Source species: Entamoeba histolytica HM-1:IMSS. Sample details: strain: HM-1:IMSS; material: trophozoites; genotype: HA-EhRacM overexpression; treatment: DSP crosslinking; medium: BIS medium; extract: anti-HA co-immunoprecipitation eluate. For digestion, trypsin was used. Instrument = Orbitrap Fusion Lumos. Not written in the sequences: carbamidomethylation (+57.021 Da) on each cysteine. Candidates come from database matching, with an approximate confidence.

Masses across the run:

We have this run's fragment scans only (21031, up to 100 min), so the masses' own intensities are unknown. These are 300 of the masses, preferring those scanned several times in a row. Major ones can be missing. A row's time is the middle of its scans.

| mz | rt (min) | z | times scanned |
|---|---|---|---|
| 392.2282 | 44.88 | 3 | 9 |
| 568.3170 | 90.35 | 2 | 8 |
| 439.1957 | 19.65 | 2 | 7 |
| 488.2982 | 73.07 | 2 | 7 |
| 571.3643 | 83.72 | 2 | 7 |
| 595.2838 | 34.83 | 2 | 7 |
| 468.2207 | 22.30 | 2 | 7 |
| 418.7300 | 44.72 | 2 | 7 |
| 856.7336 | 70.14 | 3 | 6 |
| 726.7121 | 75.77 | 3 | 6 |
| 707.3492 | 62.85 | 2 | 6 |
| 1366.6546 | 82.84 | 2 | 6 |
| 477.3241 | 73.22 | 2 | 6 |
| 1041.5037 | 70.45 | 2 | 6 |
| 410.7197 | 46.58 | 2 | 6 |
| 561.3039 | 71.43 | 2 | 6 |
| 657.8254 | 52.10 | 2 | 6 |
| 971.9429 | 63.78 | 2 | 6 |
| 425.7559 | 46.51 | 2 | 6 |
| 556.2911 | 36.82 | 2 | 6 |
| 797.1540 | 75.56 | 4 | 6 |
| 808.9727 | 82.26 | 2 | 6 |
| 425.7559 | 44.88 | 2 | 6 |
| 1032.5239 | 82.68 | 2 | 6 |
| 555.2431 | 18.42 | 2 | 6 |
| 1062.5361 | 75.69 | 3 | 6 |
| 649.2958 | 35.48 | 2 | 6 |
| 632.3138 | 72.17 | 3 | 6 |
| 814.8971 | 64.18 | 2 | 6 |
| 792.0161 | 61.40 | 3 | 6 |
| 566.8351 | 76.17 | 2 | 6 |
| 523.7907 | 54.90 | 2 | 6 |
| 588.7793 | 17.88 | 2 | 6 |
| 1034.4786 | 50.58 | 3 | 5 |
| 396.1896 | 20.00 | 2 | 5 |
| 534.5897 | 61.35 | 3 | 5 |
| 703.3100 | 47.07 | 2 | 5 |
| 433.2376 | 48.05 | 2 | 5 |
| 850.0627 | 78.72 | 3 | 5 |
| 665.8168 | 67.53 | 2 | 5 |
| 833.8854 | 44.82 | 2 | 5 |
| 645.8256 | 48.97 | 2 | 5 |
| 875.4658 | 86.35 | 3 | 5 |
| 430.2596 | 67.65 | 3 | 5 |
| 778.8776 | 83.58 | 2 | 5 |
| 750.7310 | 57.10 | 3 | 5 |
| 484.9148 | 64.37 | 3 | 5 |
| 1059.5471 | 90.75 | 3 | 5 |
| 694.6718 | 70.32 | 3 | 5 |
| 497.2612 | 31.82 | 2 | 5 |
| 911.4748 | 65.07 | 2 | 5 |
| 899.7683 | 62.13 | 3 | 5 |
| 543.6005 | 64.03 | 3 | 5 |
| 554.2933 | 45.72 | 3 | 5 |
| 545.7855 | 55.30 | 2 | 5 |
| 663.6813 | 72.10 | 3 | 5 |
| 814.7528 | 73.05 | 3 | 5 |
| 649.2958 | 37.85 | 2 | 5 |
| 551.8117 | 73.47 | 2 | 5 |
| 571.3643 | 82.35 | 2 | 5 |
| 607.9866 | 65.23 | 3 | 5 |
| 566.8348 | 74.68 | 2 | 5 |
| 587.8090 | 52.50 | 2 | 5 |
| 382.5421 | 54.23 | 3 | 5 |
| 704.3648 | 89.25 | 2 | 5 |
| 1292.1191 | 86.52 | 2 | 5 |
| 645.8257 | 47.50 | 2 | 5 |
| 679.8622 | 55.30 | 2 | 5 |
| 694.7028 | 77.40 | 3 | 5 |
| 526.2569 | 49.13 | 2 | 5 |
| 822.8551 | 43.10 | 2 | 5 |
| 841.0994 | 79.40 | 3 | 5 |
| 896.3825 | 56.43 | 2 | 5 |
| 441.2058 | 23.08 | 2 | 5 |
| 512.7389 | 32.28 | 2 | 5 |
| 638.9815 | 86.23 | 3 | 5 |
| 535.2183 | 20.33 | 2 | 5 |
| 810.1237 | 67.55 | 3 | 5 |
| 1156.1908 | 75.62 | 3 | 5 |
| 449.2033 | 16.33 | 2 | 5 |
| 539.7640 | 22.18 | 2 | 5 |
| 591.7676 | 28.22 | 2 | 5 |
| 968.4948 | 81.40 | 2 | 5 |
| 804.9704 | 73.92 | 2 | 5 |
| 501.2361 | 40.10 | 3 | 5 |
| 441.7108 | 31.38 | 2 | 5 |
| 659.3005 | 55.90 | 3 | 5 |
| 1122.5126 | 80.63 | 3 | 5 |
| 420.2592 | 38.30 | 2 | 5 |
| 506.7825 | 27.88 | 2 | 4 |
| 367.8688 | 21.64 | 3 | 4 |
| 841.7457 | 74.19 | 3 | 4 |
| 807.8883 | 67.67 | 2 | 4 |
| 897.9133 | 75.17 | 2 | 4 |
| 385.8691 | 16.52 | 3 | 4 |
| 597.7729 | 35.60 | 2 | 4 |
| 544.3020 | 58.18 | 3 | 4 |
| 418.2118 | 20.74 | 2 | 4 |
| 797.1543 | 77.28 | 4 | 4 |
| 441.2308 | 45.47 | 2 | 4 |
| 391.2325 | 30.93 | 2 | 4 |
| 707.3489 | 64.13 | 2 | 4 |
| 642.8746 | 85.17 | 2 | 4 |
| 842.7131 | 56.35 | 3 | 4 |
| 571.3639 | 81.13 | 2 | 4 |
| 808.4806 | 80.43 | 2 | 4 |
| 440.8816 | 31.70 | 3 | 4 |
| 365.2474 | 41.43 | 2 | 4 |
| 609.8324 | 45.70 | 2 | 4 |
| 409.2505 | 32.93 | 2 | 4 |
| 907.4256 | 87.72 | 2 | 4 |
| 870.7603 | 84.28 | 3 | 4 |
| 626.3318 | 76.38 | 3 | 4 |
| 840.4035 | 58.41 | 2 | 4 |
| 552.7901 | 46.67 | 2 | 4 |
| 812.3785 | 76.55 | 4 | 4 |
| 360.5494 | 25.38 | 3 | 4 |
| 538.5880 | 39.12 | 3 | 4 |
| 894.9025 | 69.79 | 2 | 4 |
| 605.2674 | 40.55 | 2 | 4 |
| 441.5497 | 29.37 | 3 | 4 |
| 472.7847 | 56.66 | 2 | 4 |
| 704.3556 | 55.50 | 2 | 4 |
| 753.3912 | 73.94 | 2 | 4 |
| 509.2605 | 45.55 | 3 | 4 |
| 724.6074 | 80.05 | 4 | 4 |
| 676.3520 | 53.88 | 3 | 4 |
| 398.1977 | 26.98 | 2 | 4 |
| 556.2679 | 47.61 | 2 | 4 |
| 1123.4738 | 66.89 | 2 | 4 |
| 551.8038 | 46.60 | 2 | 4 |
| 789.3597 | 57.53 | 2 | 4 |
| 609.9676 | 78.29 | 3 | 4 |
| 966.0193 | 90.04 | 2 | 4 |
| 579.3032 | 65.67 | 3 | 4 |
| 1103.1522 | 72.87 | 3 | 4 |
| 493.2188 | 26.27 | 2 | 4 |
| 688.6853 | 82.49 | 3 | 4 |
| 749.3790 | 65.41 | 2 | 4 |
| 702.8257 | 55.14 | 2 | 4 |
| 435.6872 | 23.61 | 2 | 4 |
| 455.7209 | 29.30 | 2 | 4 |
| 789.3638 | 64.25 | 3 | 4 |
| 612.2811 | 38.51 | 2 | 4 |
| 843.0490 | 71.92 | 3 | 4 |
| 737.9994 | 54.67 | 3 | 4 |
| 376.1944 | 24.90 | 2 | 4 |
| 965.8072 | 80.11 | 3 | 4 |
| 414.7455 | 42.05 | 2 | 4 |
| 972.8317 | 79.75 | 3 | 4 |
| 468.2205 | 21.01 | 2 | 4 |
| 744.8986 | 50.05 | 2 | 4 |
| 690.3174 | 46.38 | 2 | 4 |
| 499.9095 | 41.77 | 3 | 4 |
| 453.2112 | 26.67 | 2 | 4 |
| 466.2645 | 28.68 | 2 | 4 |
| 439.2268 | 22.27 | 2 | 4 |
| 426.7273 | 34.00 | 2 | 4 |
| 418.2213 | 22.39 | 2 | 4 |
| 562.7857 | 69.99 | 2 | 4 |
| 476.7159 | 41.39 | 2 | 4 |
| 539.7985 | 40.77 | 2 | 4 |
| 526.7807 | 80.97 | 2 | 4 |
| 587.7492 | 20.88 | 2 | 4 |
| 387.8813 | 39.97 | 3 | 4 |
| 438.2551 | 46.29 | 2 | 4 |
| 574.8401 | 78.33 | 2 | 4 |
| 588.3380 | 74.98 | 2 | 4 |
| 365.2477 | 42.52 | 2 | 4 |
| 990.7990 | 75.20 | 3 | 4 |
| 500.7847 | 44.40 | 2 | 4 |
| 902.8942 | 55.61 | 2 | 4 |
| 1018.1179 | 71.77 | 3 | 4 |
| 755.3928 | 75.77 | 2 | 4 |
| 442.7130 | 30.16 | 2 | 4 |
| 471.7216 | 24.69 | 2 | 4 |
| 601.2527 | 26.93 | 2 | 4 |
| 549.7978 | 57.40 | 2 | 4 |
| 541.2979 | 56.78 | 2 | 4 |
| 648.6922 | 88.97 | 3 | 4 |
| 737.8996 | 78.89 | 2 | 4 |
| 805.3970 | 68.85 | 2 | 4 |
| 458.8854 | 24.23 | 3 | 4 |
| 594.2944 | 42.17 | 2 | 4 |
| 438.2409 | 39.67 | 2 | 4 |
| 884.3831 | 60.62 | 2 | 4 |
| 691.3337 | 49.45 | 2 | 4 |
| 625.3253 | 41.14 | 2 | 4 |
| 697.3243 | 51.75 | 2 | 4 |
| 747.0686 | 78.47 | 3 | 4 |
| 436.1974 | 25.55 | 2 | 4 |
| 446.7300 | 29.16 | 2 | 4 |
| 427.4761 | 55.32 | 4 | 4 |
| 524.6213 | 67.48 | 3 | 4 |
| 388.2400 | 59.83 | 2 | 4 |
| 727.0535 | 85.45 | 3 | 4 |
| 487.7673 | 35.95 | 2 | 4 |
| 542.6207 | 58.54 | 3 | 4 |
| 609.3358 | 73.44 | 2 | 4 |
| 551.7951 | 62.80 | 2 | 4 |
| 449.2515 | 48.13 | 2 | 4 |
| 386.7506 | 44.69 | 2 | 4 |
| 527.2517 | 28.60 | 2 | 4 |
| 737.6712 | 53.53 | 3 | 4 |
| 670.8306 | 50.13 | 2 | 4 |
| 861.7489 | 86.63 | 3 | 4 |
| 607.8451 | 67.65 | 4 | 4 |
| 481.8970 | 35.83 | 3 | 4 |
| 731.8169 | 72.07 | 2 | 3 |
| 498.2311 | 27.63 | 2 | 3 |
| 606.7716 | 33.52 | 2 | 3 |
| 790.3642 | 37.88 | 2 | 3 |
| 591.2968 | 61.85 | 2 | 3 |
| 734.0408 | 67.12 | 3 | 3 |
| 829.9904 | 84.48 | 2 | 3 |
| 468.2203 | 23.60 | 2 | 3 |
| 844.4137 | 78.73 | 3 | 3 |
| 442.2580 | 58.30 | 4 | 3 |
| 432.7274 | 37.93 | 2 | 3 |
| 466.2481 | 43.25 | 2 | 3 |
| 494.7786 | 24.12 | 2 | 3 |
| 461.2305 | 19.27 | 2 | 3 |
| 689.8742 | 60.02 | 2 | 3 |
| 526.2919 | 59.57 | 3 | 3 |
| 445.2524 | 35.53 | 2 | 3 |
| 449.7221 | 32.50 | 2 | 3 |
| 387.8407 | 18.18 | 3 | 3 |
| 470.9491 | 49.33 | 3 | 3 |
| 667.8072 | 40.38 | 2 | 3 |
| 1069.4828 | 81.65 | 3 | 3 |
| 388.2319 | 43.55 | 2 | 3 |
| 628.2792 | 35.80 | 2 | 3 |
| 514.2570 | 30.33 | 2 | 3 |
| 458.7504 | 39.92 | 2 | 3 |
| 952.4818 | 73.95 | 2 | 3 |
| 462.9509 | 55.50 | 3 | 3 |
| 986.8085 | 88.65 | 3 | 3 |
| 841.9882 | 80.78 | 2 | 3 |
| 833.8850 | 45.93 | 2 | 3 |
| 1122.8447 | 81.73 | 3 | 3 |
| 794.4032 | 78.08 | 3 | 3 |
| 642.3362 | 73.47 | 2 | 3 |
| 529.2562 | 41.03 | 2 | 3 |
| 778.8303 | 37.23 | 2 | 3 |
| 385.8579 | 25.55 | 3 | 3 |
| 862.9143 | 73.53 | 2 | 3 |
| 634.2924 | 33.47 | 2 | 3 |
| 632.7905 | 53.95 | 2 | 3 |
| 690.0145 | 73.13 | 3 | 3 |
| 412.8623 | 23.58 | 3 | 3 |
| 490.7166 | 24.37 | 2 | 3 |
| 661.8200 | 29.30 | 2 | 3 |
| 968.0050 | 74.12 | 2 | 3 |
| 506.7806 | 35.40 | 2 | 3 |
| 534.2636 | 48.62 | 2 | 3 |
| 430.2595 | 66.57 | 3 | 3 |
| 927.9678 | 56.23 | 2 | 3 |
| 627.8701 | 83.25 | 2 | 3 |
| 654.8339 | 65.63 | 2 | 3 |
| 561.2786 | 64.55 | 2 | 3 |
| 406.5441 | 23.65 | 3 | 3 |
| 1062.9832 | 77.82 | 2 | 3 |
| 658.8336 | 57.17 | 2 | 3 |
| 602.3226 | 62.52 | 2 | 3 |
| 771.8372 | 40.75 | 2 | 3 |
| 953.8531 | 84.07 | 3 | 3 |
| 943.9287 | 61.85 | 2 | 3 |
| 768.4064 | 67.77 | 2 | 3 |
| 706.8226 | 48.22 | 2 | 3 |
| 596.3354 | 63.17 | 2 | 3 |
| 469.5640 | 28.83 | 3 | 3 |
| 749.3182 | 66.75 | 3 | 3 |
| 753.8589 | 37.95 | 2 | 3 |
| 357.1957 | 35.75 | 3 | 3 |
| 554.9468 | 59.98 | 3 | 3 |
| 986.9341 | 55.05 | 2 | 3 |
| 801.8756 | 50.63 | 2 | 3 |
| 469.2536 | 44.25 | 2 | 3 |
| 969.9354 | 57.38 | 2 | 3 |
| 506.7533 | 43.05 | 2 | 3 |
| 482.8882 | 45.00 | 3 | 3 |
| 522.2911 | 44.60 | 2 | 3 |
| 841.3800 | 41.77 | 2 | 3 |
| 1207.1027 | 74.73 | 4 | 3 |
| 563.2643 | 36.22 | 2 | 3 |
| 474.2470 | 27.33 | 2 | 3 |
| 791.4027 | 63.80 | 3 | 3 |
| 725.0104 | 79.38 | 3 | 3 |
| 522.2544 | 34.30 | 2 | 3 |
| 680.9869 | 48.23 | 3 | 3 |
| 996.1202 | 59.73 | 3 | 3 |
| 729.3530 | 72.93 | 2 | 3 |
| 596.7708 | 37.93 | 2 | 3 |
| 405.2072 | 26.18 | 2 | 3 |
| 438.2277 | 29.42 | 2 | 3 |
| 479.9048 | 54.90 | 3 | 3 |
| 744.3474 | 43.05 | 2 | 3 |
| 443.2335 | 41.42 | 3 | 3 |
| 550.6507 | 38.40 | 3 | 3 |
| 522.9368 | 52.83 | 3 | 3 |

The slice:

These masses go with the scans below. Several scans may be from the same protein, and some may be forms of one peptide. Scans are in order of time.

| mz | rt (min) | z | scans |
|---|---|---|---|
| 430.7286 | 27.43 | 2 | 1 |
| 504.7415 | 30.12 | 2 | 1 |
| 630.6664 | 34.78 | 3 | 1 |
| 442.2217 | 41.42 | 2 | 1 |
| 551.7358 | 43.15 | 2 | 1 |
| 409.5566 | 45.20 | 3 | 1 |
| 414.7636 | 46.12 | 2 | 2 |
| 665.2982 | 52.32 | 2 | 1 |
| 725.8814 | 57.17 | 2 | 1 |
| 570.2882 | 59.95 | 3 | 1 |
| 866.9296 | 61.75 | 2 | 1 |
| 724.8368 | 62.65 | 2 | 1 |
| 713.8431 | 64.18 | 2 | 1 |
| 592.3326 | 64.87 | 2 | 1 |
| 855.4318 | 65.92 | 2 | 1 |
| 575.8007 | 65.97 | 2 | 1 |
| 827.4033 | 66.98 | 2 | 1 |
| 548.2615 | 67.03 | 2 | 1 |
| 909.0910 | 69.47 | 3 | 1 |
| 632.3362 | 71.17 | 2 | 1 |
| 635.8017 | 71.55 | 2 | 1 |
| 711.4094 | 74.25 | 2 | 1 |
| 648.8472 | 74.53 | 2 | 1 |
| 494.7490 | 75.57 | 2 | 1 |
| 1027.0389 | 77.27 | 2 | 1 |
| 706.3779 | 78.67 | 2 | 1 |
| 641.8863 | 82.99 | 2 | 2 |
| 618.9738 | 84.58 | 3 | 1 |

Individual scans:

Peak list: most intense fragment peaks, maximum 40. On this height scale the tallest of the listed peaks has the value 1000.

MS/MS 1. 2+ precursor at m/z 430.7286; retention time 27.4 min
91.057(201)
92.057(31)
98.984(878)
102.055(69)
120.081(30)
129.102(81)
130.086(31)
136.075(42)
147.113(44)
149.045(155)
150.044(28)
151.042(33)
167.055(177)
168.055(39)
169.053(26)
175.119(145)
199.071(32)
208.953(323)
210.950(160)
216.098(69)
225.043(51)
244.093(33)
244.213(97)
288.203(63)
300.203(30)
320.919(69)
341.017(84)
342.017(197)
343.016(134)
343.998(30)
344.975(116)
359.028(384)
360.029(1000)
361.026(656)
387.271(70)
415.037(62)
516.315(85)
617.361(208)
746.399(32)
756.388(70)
Identified fragments:
y5: 617.361
y1: 175.119
y4: 516.315
y3: 387.271
a2: 216.098
immonium E: 102.055
y2: 288.203
b2: 244.093
y6: 746.399
Top hit: NETEVIR (strong, 90%)
Source protein: Rho guanine nucleotide exchange factor, putative (EHI_038870, C4LZQ9)

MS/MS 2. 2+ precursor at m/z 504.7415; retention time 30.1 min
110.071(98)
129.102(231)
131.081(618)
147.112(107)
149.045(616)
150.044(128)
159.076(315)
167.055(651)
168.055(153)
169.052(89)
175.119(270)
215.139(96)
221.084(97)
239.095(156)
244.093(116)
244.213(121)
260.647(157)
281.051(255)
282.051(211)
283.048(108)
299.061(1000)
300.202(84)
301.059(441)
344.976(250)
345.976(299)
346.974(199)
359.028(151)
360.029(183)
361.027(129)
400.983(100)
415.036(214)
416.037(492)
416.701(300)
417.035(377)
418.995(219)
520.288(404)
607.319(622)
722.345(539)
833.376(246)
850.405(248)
Identified fragments:
y5: 607.319
a2: 131.081
y6: 722.345
y4: 520.288
b2: 159.076
y7-H2O²⁺: 416.701
y1: 175.119
y7: 850.405
y7-NH3: 833.376
y4²⁺: 260.647
Top hit: SAQDSPTFR (very strong, 99%)
Source protein: Rap/Ran GTPase activating protein, putative (EHI_151270, C4LSH0)

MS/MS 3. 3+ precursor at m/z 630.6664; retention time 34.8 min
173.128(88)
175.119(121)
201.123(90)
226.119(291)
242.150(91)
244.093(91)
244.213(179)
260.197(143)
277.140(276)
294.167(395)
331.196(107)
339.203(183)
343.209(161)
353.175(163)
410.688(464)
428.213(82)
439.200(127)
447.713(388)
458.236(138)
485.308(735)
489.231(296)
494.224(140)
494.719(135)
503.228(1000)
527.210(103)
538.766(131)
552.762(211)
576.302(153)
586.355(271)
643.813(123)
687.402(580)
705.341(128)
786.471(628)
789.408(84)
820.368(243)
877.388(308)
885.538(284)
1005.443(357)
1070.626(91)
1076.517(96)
Identified fragments:
b9²⁺: 503.228
y4: 485.308
y7: 786.471
y6: 687.402
b7²⁺: 410.688
b2: 294.167
b9: 1005.443
b8: 877.388
internal-PQ: 226.119
y8: 885.538
b2-NH3: 277.140
y5: 586.355
b7: 820.368
b10²⁺: 552.762
internal-PQI: 339.203
b6²⁺: 353.175
b5: 576.302
y2: 260.197
b9-H2O²⁺: 494.224
b9-NH3²⁺: 494.719
b6: 705.341
b8²⁺: 439.200
b12-H2O²⁺: 643.813
internal-PANEN(+0.98): 527.210
internal-QI: 242.150
internal-NE: 244.093
y10: 1070.626
internal-VT: 201.123
internal-VT-CO: 173.128
internal-TTPQ: 428.213
Top hit: HRPANEN(+0.98)GQVVTTPQIK (very strong, 99%)
Source protein: Uncharacterized protein (EHI_178650, C4LUS9)

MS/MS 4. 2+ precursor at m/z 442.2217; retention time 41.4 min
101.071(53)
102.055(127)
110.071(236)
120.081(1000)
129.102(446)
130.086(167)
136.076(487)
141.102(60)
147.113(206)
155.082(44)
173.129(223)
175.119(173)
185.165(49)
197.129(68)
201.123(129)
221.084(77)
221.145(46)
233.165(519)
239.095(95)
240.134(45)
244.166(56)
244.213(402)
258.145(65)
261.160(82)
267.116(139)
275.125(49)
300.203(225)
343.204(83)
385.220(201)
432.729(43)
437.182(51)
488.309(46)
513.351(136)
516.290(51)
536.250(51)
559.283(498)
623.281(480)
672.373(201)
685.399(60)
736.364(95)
Identified fragments:
immonium F: 120.081
a2: 233.165
y5-CH4SO: 559.283
y5: 623.281
y1: 175.119
y6: 736.364
b2: 261.160
y4: 536.250
y3: 437.182
Top hit: FLSVM(+15.99)DR (very strong, 99%)
Source protein: Rho guanine nucleotide exchange factor, putative (EHI_038870, C4LZQ9)

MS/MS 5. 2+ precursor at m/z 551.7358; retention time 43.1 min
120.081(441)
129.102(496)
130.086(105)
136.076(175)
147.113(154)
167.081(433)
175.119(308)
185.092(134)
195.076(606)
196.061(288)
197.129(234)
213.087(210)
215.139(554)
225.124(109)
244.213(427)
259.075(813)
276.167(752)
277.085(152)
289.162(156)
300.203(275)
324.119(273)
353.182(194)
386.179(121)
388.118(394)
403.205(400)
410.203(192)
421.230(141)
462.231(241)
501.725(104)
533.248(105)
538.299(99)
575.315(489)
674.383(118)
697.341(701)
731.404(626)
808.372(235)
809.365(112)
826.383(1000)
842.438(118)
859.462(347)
Identified fragments:
y6: 826.383
b2-H2O: 259.075
y5: 697.341
immonium F: 120.081
y3: 403.205
b3-H2O: 388.118
y1: 175.119
y6-H2O: 808.372
b2-CH4SO: 213.087
y2: 289.162
b2: 277.085
y3-NH3: 386.179
y6-NH3: 809.365
y4-NH3: 533.248
Top hit: EM(+15.99)EFFNNR (very strong, 99%)
Source protein: Rap/Ran GTPase activating protein, putative (EHI_151270, C4LSH0)
Probably mixed in: EIQGVIADTR (2+), giving y2 276.167, y4 462.231, y5 575.315, y6 674.383, y7 731.404, y8 859.462

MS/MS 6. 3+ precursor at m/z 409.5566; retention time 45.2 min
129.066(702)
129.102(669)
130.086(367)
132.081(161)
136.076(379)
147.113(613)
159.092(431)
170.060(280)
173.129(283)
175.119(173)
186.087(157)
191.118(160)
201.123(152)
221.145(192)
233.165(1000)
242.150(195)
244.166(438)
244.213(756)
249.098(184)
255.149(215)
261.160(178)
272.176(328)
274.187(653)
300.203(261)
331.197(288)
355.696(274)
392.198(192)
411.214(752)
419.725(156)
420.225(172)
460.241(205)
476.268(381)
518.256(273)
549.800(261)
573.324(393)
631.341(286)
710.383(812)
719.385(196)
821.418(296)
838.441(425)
Identified fragments:
internal-FI-CO: 233.165
y6: 710.383
y7-NH3²⁺: 411.214
b2: 129.066
y1-H2O: 129.102
y1: 147.113
y2: 244.166
y7: 838.441
y5: 573.324
y8²⁺: 476.268
y1-NH3: 130.086
y7-NH3: 821.418
y3: 331.197
y6²⁺: 355.696
y9²⁺: 549.800
y4: 460.241
internal-IQ: 242.150
internal-FI: 261.160
y7²⁺: 419.725
Top hit: GAFIQHLESPK (very strong, 99%)
Source protein: Uncharacterized protein (EHI_178650, C4LUS9)

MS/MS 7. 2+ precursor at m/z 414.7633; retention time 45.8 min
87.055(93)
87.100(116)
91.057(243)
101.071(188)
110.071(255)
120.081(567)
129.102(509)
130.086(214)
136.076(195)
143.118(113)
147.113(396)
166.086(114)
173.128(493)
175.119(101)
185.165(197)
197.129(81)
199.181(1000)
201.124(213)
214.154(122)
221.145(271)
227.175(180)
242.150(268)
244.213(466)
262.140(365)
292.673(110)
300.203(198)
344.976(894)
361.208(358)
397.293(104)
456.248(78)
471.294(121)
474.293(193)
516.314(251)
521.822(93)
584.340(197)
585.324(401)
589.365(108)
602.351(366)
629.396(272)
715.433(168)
Identified fragments:
a2: 199.181
y1-H2O: 129.102
y5-NH3: 585.324
y1: 147.113
y5: 602.351
y2: 262.140
y3: 361.208
y1-NH3: 130.086
y5-H2O: 584.340
y4: 474.293
immonium Q: 101.071
b2: 227.175
y6: 715.433
y5-H2O²⁺: 292.673
internal-QIVD: 456.248
Top hit: LIQIVDK (very strong, 99%)
Source protein: Rap/Ran GTPase activating protein, putative (EHI_151270, C4LSH0)

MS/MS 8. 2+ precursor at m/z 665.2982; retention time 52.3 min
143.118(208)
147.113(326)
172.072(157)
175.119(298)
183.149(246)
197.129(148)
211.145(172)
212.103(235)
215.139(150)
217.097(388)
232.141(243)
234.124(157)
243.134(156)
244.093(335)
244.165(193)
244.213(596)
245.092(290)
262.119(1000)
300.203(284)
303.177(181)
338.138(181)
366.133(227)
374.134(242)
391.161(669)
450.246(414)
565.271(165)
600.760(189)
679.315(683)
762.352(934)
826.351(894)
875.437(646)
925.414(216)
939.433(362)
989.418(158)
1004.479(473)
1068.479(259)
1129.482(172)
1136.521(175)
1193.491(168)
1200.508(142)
Identified fragments:
b2: 262.119
y7-CH4SO: 762.352
y7: 826.351
y6: 679.315
b3: 391.161
y8-CH4SO: 875.437
y9-CH4SO: 1004.479
y4: 450.246
y8: 939.433
internal-NE: 244.093
y1: 175.119
b2-NH3: 245.092
y9: 1068.479
y2: 232.141
b3-NH3: 374.134
y3: 303.177
y5: 565.271
a2: 234.124
internal-EI: 243.134
internal-EI-CO: 215.139
Top hit: FNEIM(+15.99)NDFAGR (very strong, 99%)
Source protein: Uncharacterized protein (EHI_178650, C4LUS9)

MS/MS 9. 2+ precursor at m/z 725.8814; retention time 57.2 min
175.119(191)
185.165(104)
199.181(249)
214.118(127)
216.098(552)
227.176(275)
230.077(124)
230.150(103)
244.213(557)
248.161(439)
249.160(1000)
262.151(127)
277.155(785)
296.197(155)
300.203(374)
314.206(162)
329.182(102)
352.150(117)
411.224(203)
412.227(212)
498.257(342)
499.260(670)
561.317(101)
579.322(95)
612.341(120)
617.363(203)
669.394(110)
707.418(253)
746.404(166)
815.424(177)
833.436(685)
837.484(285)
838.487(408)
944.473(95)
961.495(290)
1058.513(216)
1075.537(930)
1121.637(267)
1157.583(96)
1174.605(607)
Identified fragments:
a2: 249.160
y9: 1075.537
b2: 277.155
y7: 833.436
y10: 1174.605
internal-QS: 216.098
y8: 961.495
b9-H2O: 1058.513
y5: 617.363
y1: 175.119
y7-H2O: 815.424
y6: 746.404
y2: 262.151
internal-VN: 214.118
y10-NH3: 1157.583
y8-NH3: 944.473
Top hit: YLVNQSEIEISR (very strong, 99%)
Source protein: Rho guanine nucleotide exchange factor, putative (EHI_038870, C4LZQ9)

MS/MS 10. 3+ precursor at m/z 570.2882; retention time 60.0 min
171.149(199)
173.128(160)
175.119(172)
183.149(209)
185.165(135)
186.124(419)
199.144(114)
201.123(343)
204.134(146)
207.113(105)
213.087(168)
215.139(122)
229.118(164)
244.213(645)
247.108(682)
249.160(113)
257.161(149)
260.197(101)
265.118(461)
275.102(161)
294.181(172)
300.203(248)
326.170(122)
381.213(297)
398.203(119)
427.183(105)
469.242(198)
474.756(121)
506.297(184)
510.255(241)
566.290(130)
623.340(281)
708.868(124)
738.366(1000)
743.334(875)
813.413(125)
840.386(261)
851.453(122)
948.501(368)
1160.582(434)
Identified fragments:
y6: 738.366
b7-H2O: 743.334
a2: 265.118
y10: 1160.582
internal-GK: 186.124
y8: 948.501
internal-ID-CO: 201.123
y3: 381.213
y5: 623.340
b8-H2O: 840.386
y4: 510.255
y2: 294.181
internal-PD: 213.087
internal-ID: 229.118
b2-H2O: 275.102
internal-AGK: 257.161
y13²⁺: 708.868
internal-DPI: 326.170
y7: 851.453
y8²⁺: 474.756
internal-GKPD: 398.203
Top hit: EYAGKPDPIDIESFK (very strong, 99%)
Source protein: Rap/Ran GTPase activating protein, putative (EHI_151270, C4LSH0)

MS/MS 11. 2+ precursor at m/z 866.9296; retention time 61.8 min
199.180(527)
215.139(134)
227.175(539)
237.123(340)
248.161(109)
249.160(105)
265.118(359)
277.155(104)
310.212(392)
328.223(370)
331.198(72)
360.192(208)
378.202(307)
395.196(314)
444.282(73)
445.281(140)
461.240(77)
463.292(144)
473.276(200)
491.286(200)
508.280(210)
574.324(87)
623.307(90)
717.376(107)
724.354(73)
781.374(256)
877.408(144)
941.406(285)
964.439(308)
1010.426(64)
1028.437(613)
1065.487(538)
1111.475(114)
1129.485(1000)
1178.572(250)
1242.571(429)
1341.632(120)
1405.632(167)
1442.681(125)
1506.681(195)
Identified fragments:
y10: 1129.485
y9: 1028.437
b2: 227.175
y10-CH4SO: 1065.487
a2: 199.180
y11: 1242.571
b3-H2O: 310.212
b3: 328.223
internal-TY: 265.118
internal-TY-CO: 237.123
y3: 395.196
y9-CH4SO: 964.439
internal-LTY: 378.202
y8: 941.406
y7: 781.374
y11-CH4SO: 1178.572
y4: 508.280
internal-LTY-H2O: 360.192
b4-H2O: 473.276
b4: 491.286
y13: 1506.681
y12: 1405.632
a4: 463.292
y8-CH4SO: 877.408
internal-LT: 215.139
y13-CH4SO: 1442.681
y12-CH4SO: 1341.632
y10-H2O: 1111.475
y2: 248.161
y7-CH4SO: 717.376
internal-YL-CO: 249.160
internal-YL: 277.155
y5: 623.307
y6: 724.354
y4-CH4SO: 444.282
y3-CH4SO: 331.198
y9-H2O: 1010.426
Top hit: LLTYLTSCGTDIM(+15.99)TK (very strong, 99%)
Source protein: Uncharacterized protein (EHI_178650, C4LUS9)

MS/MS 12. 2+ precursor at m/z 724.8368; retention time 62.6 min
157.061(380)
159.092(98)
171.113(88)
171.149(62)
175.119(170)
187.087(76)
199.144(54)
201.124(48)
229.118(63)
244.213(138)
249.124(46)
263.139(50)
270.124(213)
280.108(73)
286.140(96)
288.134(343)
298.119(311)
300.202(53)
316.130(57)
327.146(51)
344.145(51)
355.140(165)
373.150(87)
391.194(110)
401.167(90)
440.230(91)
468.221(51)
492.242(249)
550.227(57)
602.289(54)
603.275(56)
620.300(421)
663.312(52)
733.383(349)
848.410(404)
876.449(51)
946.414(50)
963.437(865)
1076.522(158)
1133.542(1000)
Identified fragments:
y10: 1133.542
y8: 963.437
y5: 620.300
y7: 848.410
y6: 733.383
a2: 288.134
b2-H2O: 298.119
y4: 492.242
y1: 175.119
b3-H2O: 355.140
y9: 1076.522
y3: 391.194
immonium W: 159.092
internal-GLD: 286.140
internal-GLDD: 401.167
internal-GL: 171.113
b3: 373.150
internal-LD: 229.118
b2: 316.130
y5-NH3: 603.275
y5-H2O: 602.289
b4-H2O: 468.221
internal-LDD: 344.145
y8-NH3: 946.414
internal-LD-CO: 201.124
Top hit: EWGLDDIQTSER (very strong, 99%)
Source protein: Uncharacterized protein (EHI_178650, C4LUS9)

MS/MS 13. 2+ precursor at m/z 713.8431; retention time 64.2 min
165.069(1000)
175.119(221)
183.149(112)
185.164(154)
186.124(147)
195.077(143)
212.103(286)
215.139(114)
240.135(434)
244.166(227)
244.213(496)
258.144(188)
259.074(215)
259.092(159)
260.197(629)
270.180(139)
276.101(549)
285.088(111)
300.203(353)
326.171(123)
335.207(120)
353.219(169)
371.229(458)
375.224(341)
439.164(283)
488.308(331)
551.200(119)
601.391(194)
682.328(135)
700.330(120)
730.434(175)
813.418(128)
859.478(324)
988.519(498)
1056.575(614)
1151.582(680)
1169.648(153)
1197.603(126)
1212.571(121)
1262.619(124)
Identified fragments:
y9: 1151.582
y2: 260.197
b2: 276.101
y8: 988.519
y3: 375.224
y4: 488.308
y7: 859.478
b2-CH4SO: 212.103
b3: 439.164
b2-NH3: 259.074
y5: 601.391
y6: 730.434
y10-NH3: 1262.619
internal-YEEE: 551.200
Top hit: M(+15.99)QYEEEILDLK (very strong, 99%)
Source protein: Rap/Ran GTPase activating protein, putative (EHI_151270, C4LSH0)

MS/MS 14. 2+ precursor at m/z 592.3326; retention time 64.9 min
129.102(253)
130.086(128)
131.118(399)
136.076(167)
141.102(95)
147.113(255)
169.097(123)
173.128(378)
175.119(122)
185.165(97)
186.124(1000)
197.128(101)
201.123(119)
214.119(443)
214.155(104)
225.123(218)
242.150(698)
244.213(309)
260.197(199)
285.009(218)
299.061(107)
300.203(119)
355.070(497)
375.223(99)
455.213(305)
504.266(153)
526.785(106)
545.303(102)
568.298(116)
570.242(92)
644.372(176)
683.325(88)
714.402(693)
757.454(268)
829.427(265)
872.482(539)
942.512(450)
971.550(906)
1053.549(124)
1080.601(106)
Identified fragments:
b2: 242.150
y6: 714.402
y8: 942.512
internal-DPIE: 455.213
y7: 829.427
y1: 147.113
y1-H2O: 129.102
b2-NH3: 225.123
y2: 260.197
y4: 504.266
y1-NH3: 130.086
y9-NH3: 1053.549
internal-PIEDI: 568.298
y9-H2O²⁺: 526.785
a2: 214.155
y3: 375.223
Top hit: IQIDPIEDIK (very strong, 99%)
Source protein: Rho guanine nucleotide exchange factor, putative (EHI_038870, C4LZQ9)

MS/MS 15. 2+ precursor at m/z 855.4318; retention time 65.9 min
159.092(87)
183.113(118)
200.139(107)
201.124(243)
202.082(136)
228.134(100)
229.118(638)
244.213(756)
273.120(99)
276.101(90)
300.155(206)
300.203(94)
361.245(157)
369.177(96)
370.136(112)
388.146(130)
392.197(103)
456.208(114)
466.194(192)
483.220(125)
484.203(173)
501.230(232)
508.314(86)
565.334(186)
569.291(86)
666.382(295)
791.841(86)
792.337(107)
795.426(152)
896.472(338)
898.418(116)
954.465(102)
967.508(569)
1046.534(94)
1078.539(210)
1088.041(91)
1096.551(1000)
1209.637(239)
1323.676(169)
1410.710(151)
Identified fragments:
y10: 1096.551
b2: 229.118
y9: 967.508
y8: 896.472
y6: 666.382
a2: 201.124
y11: 1209.637
b5: 501.230
y10-H2O: 1078.539
b3: 300.155
y5: 565.334
b5-NH3: 484.203
y12: 1323.676
y3: 361.245
y7: 795.426
y13: 1410.710
internal-SN: 202.082
internal-DASN: 388.146
b5-H2O: 483.220
b9-NH3: 898.418
internal-NI-CO: 200.139
internal-NI: 228.134
internal-ASN: 273.120
b4-H2O: 369.177
y4: 508.314
Top hit: IDASNIEATETGFTLK (very strong, 99%)
Source protein: Rap/Ran GTPase activating protein, putative (EHI_151270, C4LSH0)

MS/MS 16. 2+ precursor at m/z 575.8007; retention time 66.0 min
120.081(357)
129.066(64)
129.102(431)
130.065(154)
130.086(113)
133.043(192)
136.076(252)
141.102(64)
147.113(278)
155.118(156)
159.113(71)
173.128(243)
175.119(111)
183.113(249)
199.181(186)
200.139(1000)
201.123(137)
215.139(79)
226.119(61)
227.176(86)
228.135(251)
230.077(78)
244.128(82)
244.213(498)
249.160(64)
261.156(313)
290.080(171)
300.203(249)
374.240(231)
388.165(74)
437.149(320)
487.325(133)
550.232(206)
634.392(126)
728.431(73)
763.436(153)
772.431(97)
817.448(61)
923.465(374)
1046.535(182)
Identified fragments:
a2: 200.139
y1-H2O: 129.102
y7: 923.465
immonium F: 120.081
internal-CEF: 437.149
y2: 261.156
y1: 147.113
b2: 228.135
y3: 374.240
internal-LCEF: 550.232
immonium C(cam): 133.043
internal-LI-CO: 199.181
internal-CE: 290.080
y6: 763.436
y4: 487.325
y5: 634.392
y1-NH3: 130.086
internal-LI: 227.176
y2-NH3: 244.128
b3: 388.165
Top hit: NLCEFLINK (very strong, 99%)
Source protein: Rap/Ran GTPase activating protein, putative (EHI_151270, C4LSH0)

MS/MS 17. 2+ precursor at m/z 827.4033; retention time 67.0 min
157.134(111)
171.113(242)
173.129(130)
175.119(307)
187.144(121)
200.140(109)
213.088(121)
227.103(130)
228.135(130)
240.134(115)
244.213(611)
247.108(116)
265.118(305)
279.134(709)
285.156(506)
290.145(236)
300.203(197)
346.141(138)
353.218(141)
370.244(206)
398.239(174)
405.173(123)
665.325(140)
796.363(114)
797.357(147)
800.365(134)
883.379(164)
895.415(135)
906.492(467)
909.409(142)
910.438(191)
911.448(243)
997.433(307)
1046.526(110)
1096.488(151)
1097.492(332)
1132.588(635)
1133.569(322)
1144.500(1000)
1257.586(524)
Identified fragments:
y10: 1132.588
y8: 906.492
a2: 265.118
b3-H2O: 346.141
Top hit: EYAGTPEPIDISSFK (weak, 60%) or something unlisted (weak, 40%)
Source protein: a variant or close relative of Rap/Ran GTPase activating protein, putative (EHI_151270, C4LSH0), if the peptide is right

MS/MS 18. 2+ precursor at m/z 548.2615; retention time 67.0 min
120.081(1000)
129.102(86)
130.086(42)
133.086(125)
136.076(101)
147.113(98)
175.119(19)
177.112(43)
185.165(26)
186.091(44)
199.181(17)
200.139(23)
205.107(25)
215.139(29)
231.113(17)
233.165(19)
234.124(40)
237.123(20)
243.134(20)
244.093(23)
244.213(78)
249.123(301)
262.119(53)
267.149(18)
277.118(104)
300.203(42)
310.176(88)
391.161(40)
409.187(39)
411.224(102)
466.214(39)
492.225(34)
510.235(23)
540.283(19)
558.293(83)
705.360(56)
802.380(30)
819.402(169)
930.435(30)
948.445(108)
Identified fragments:
immonium F: 120.081
a2: 249.123
y6: 819.402
y7: 948.445
b2: 277.118
y3: 411.224
immonium Y: 136.076
y1: 147.113
y2: 310.176
y1-H2O: 129.102
y4: 558.293
y5: 705.360
internal-NF: 262.119
y1-NH3: 130.086
internal-NF-CO: 234.124
b3: 391.161
internal-NFF: 409.187
y7-NH3²⁺: 466.214
y6-NH3: 802.380
y7-H2O: 930.435
internal-NFFT: 510.235
internal-EN: 244.093
y4-H2O: 540.283
Top hit: FENFFTYK (very strong, 99%)
Source protein: Rap/Ran GTPase activating protein, putative (EHI_151270, C4LSH0)

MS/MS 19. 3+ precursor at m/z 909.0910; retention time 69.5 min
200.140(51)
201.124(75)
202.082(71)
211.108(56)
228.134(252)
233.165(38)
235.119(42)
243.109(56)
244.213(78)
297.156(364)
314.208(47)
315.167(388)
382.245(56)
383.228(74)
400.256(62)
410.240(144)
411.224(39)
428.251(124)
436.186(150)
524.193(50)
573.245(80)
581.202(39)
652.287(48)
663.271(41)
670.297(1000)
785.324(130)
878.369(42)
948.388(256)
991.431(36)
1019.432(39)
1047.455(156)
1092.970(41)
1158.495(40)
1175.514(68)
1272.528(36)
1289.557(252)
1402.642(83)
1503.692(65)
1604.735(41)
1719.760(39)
Identified fragments:
y5: 670.297
b3: 315.167
b3-H2O: 297.156
y7: 948.388
b2: 228.134
y10: 1289.557
y8: 1047.455
y3: 436.186
b4-H2O: 410.240
y6: 785.324
b4: 428.251
y11: 1402.642
y4: 573.245
internal-SI: 201.124
internal-NS: 202.082
y9: 1175.514
y12: 1503.692
a4: 400.256
internal-NQ: 243.109
b2-NH3: 211.108
a2: 200.140
internal-PHCE: 524.193
y5-H2O: 652.287
internal-SIL: 314.208
internal-PH: 235.119
y13: 1604.735
y18²⁺: 1092.970
y9-NH3: 1158.495
y14: 1719.760
b4-NH3: 411.224
y17²⁺: 1019.432
y10-NH3: 1272.528
Top hit: INSILFGCTDTTINQVYDPHCEK (very strong, 99%)
Source protein: Uncharacterized protein (EHI_178650, C4LUS9)

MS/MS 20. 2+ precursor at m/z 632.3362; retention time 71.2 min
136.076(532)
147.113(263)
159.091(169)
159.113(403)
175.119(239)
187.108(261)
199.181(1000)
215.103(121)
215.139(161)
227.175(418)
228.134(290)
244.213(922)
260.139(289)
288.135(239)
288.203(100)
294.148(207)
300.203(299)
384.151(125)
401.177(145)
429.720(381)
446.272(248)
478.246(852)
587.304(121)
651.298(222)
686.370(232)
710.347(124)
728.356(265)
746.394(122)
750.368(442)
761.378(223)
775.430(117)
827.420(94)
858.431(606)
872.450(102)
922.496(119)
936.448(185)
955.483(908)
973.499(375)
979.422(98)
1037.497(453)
Identified fragments:
a2: 199.181
y8: 1037.497
y6: 750.368
b2: 227.175
y8-CH4SO: 973.499
y1: 147.113
y6-CH4SO: 686.370
y5: 651.298
y2: 294.148
y7: 936.448
immonium W: 159.091
y5-CH4SO: 587.304
y7-CH4SO: 872.450
Top hit: LITWVDELM(+15.99)K (very strong, 99%)
Source protein: Uncharacterized protein (EHI_178650, C4LUS9)
Probably mixed in: QSNALVDVLPPEADSAIR (3+), giving y1 175.119, y2 288.203, b4 401.177, y4 446.272, b7 728.356, y7 761.378, b8 827.420, y8 858.431, y9 955.483

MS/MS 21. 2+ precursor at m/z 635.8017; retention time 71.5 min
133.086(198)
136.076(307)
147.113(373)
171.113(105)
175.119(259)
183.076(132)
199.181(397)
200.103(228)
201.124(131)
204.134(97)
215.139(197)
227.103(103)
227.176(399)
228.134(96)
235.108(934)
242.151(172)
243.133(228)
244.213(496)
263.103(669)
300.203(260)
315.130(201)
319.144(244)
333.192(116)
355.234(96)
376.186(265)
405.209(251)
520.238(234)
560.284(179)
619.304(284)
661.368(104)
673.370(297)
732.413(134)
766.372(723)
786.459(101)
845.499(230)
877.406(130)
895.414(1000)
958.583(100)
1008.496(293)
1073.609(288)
Identified fragments:
y7: 895.414
a2: 235.108
y6: 766.372
b2: 263.103
y8: 1008.496
y5: 619.304
b3: 376.186
y1: 175.119
y3: 405.209
y4: 520.238
internal-IE: 243.133
internal-IE-CO: 215.139
y7-H2O: 877.406
Top hit: DFIEFVDTER (very strong, 99%)
Source protein: Rho guanine nucleotide exchange factor, putative (EHI_038870, C4LZQ9)

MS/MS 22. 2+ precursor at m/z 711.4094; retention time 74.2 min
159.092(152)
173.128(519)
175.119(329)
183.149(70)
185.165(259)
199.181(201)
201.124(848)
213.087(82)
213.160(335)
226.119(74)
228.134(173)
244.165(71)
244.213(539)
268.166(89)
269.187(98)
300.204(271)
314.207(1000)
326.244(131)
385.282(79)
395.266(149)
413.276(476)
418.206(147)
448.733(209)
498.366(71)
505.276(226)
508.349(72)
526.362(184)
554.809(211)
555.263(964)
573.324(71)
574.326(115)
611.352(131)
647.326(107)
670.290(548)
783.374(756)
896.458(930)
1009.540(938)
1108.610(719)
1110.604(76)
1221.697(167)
Identified fragments:
b3: 314.207
y5: 555.263
y9: 1009.540
y8: 896.458
b2: 201.124
y7: 783.374
y10: 1108.610
y6: 670.290
a2: 173.128
b4: 413.276
internal-IV: 213.160
y1: 175.119
internal-IV-CO: 185.165
y9²⁺: 505.276
y10²⁺: 554.809
y8²⁺: 448.733
b5: 526.362
y11: 1221.697
b4-H2O: 395.266
y4: 418.206
internal-LIV: 326.244
y11²⁺: 611.352
a4: 385.282
b5-H2O: 508.349
a5: 498.366
Top hit: SLIVLLIDHGADR (very strong, 99%)
Source protein: Rap/Ran GTPase activating protein, putative (EHI_151270, C4LSH0)

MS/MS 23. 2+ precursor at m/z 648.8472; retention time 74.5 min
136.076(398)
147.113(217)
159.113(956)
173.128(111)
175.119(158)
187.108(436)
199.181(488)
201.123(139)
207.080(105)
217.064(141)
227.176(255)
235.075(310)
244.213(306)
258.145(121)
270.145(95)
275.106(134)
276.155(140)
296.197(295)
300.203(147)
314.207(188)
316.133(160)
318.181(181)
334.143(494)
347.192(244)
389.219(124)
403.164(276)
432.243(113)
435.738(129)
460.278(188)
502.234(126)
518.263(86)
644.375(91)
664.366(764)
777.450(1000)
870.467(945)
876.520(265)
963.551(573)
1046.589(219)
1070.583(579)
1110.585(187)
Identified fragments:
y7: 777.450
a2: 159.113
y6: 664.366
y9: 963.551
b3: 334.143
b2: 187.108
internal-M(+15.99)S: 235.075
b4-H2O: 403.164
y8: 876.520
y3: 347.192
y10-CH4SO: 1046.589
y1: 147.113
y4: 460.278
y10: 1110.585
internal-IGF: 318.181
b3-H2O: 316.133
internal-M(+15.99)S-H2O: 217.064
y2: 276.155
b5-H2O: 502.234
internal-GFLA: 389.219
y2-H2O: 258.145
internal-M(+15.99)S-CO: 207.080
b3-CH4SO: 270.145
Top hit: SVM(+15.99)SVIGFLAEK (very strong, 99%)
Source protein: Rho guanine nucleotide exchange factor, putative (EHI_038870, C4LZQ9)

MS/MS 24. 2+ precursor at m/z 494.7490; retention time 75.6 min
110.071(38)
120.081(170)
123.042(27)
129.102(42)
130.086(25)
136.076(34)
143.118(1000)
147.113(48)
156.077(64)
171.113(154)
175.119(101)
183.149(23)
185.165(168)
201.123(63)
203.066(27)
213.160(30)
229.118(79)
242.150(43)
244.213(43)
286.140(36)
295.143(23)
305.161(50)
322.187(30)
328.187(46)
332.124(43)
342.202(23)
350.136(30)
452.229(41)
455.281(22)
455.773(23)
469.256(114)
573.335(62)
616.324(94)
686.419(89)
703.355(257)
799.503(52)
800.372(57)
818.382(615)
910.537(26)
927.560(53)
Identified fragments:
a2: 143.118
y6: 818.382
y5: 703.355
immonium F: 120.081
b2: 171.113
y3: 469.256
y1: 175.119
y4: 616.324
internal-ID: 229.118
internal-ID-CO: 201.123
y6-H2O: 800.372
y2-NH3: 305.161
internal-DSF-H2O: 332.124
y3-NH3: 452.229
b3: 286.140
internal-DSF: 350.136
y2: 322.187
internal-DS: 203.066
internal-FF: 295.143
Top hit: GIDSFFFR (very strong, 99%)
Source protein: Eukaryotic translation initiation factor 4E, putative (EHI_040280, C4M2F7)

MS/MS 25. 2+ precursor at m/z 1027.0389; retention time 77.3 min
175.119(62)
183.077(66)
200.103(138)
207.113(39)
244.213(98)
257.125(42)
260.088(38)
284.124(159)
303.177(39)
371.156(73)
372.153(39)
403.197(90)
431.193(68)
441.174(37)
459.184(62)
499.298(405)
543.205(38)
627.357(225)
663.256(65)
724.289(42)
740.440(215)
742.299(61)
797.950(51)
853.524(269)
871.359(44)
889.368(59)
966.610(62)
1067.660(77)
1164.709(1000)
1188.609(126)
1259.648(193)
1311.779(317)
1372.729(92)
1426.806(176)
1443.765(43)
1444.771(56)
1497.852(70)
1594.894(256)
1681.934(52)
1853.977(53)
Identified fragments:
y10: 1164.709
y4: 499.298
y11: 1311.779
y7: 853.524
y14: 1594.894
y5: 627.357
y6: 740.440
y12: 1426.806
internal-PAD: 284.124
b2: 200.103
y9: 1067.660
internal-DSPA: 371.156
y13: 1497.852
internal-PADF: 431.193
b2-NH3: 183.077
y1: 175.119
b5: 459.184
y8: 966.610
b8: 742.299
b9: 889.368
y17: 1853.977
y15: 1681.934
y14²⁺: 797.950
b9-H2O: 871.359
b8-H2O: 724.289
b3: 257.125
y2: 303.177
b4: 372.153
internal-GDS: 260.088
b5-H2O: 441.174
Top hit: AQGDSPADFPTLLIQPVQR (very strong, 99%)
Source protein: Rho guanine nucleotide exchange factor, putative (EHI_038870, C4LZQ9)

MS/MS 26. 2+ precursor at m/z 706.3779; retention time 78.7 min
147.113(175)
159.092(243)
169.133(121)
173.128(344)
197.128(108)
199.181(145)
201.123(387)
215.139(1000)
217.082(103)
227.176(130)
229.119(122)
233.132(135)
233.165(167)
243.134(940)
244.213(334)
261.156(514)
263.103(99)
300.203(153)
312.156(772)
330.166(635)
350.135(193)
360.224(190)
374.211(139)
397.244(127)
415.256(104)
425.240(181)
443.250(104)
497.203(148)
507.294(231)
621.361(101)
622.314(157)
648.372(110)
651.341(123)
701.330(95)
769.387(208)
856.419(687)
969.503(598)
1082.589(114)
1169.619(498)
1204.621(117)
Identified fragments:
a2: 215.139
b2: 243.134
b3-H2O: 312.156
y7: 856.419
b3: 330.166
y8: 969.503
y2: 261.156
y10: 1169.619
internal-SI: 201.123
internal-SI-CO: 173.128
y4: 507.294
y6: 769.387
internal-SFD: 350.135
y3: 360.224
b4-H2O: 425.240
y1: 147.113
y5: 622.314
internal-SFDF: 497.203
internal-II-CO: 199.181
internal-II: 227.176
y9: 1082.589
a4: 415.256
b4: 443.250
internal-ES: 217.082
internal-FD: 263.103
Top hit: IESIISFDFVNK (very strong, 99%)
Source protein: Uncharacterized protein (EHI_178650, C4LUS9)

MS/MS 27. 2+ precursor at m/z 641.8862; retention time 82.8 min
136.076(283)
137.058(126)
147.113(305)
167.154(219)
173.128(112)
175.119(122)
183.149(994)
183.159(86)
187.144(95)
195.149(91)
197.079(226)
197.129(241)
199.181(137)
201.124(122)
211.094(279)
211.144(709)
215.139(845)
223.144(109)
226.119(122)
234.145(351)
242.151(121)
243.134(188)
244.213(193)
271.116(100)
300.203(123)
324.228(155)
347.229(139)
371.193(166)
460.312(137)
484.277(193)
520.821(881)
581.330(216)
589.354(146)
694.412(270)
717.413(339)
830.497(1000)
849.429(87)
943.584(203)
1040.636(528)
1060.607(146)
Identified fragments:
y7: 830.497
internal-LP-CO: 183.149
y9²⁺: 520.821
a2: 215.139
internal-LP: 211.144
y9: 1040.636
y2: 234.145
y6: 717.413
y1: 147.113
b6: 694.412
internal-PIIQE: 581.330
y8: 943.584
internal-IIQE: 484.277
b2: 243.134
internal-IQE: 371.193
internal-LPI: 324.228
y5: 589.354
y3: 347.229
y4: 460.312
internal-IS: 201.124
internal-IQ: 242.151
internal-IS-CO: 173.128
Top hit: ELPIIQEIISK (very strong, 99%)
Source protein: Rho guanine nucleotide exchange factor, putative (EHI_038870, C4LZQ9)

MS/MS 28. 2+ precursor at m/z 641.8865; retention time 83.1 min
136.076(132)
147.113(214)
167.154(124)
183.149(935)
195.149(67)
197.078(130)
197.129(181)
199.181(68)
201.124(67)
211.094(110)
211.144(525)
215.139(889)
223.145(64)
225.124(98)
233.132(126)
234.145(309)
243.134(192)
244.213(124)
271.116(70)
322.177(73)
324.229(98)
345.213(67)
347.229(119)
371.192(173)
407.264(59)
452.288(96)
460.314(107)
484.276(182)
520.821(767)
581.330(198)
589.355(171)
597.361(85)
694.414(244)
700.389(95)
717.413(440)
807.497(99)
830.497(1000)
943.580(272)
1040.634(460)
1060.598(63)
The same precursor as scan 27 and at about the same time. The peaks in common include scan 27's y3, y4, y5, y6, y7, y8, y9 and y9²⁺.
Identified fragments:
y7: 830.497
internal-LP-CO: 183.149
a2: 215.139
y9²⁺: 520.821
internal-LP: 211.144
y9: 1040.634
y6: 717.413
y2: 234.145
y8: 943.580
b6: 694.414
y1: 147.113
internal-PIIQE: 581.330
b2: 243.134
internal-IIQE: 484.276
internal-IQE: 371.192
y5: 589.355
y3: 347.229
y4: 460.314
b2-H2O: 225.124
internal-LPI: 324.229
internal-PIIQ: 452.288
y6-NH3: 700.389
b3-H2O: 322.177
internal-IS: 201.124
Top hit: ELPIIQEIISK (very strong, 99%)
Source protein: Rho guanine nucleotide exchange factor, putative (EHI_038870, C4LZQ9)

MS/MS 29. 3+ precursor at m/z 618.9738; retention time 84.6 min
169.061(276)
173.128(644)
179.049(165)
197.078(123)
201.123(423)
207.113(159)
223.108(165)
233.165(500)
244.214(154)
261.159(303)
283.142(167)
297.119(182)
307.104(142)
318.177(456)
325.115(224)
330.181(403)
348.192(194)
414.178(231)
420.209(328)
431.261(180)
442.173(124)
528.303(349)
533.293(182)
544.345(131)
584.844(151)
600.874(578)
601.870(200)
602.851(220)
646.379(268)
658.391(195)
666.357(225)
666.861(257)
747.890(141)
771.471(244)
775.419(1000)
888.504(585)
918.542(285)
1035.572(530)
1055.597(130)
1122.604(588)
Identified fragments:
y3: 318.177
y9²⁺: 528.303
y2: 261.159
y8: 918.542
b2-H2O: 169.061
y11²⁺+i: 666.861
y7: 771.471
internal-FEH: 414.178
y11²⁺: 666.357
y6: 658.391
y4: 431.261
y12²⁺: 747.890
y5: 544.345
y9: 1055.597
Top hit: EGSSYFEHFLNLLGNK (very strong, 99%)
Source protein: a variant or close relative of Rap/Ran GTPase activating protein, putative (EHI_151270, C4LSH0)
Probably mixed in: ISFIELLSGEK (2+), giving b2 201.123, b3 348.192, y4 420.209, y5 533.293, y6 646.379, y7 775.419, y8 888.504, y9 1035.572, y10 1122.604

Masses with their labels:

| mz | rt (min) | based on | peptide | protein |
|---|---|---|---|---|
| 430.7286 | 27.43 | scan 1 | NETEVIR | Rho guanine nucleotide exchange factor, putative (C4LZQ9) |
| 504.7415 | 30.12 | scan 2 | SAQDSPTFR | Rap/Ran GTPase activating protein, putative (C4LSH0) |
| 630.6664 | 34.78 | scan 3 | HRPANEN(+0.98)GQVVTTPQIK | Uncharacterized protein (C4LUS9) |
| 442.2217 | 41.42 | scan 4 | FLSVM(+15.99)DR | Rho guanine nucleotide exchange factor, putative (C4LZQ9) |
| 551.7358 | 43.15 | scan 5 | EM(+15.99)EFFNNR | Rap/Ran GTPase activating protein, putative (C4LSH0) |
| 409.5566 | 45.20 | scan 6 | GAFIQHLESPK | Uncharacterized protein (C4LUS9) |
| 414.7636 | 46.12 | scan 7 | LIQIVDK | Rap/Ran GTPase activating protein, putative (C4LSH0) |
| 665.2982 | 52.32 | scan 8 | FNEIM(+15.99)NDFAGR | Uncharacterized protein (C4LUS9) |
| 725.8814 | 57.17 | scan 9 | YLVNQSEIEISR | Rho guanine nucleotide exchange factor, putative (C4LZQ9) |
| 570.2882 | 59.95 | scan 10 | EYAGKPDPIDIESFK | Rap/Ran GTPase activating protein, putative (C4LSH0) |
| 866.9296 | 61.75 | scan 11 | LLTYLTSCGTDIM(+15.99)TK | Uncharacterized protein (C4LUS9) |
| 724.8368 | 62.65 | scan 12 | EWGLDDIQTSER | Uncharacterized protein (C4LUS9) |
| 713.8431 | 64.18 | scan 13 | M(+15.99)QYEEEILDLK | Rap/Ran GTPase activating protein, putative (C4LSH0) |
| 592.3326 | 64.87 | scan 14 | IQIDPIEDIK | Rho guanine nucleotide exchange factor, putative (C4LZQ9) |
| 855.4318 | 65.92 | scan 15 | IDASNIEATETGFTLK | Rap/Ran GTPase activating protein, putative (C4LSH0) |
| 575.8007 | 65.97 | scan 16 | NLCEFLINK | Rap/Ran GTPase activating protein, putative (C4LSH0) |
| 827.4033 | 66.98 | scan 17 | EYAGTPEPIDISSFK (uncertain) | a variant or close relative of Rap/Ran GTPase activating protein, putative (C4LSH0), if the peptide is right |
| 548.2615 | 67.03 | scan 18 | FENFFTYK | Rap/Ran GTPase activating protein, putative (C4LSH0) |
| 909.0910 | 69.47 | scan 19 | INSILFGCTDTTINQVYDPHCEK | Uncharacterized protein (C4LUS9) |
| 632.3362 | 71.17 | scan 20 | LITWVDELM(+15.99)K | Uncharacterized protein (C4LUS9) |
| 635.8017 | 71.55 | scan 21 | DFIEFVDTER | Rho guanine nucleotide exchange factor, putative (C4LZQ9) |
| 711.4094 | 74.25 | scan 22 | SLIVLLIDHGADR | Rap/Ran GTPase activating protein, putative (C4LSH0) |
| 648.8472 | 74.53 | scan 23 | SVM(+15.99)SVIGFLAEK | Rho guanine nucleotide exchange factor, putative (C4LZQ9) |
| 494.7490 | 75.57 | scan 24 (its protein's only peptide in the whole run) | GIDSFFFR | Eukaryotic translation initiation factor 4E, putative (C4M2F7) (rests on one peptide) |
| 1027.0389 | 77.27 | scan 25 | AQGDSPADFPTLLIQPVQR | Rho guanine nucleotide exchange factor, putative (C4LZQ9) |
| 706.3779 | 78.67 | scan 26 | IESIISFDFVNK | Uncharacterized protein (C4LUS9) |
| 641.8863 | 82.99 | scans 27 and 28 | ELPIIQEIISK | Rho guanine nucleotide exchange factor, putative (C4LZQ9) |
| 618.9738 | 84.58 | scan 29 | EGSSYFEHFLNLLGNK | a variant or close relative of Rap/Ran GTPase activating protein, putative (C4LSH0) |

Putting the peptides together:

- Scans 1, 4, 9, 14, 21, 23, 25, 27 and 28: 8 peptides of Rho guanine nucleotide exchange factor, putative (EHI_038870, C4LZQ9). These scans cover residues 24-30, 50-61, 141-147, 265-274, 303-312, 410-420, 424-442 and 509-520 of its 618 residues.
- Scans 2, 5, 7, 10, 13, 15, 16, 18, 22 and 29: 10 peptides of Rap/Ran GTPase activating protein, putative (EHI_151270, C4LSH0) or of its close relatives. Scan 17 may belong here too.
- Scans 3, 6, 8, 11, 12, 19, 20 and 26: 8 peptides of Uncharacterized protein (EHI_178650, C4LUS9). These scans cover residues 110-120, 205-228, 257-271, 280-296, 302-312, 448-470 and 480-489 of its 512 residues.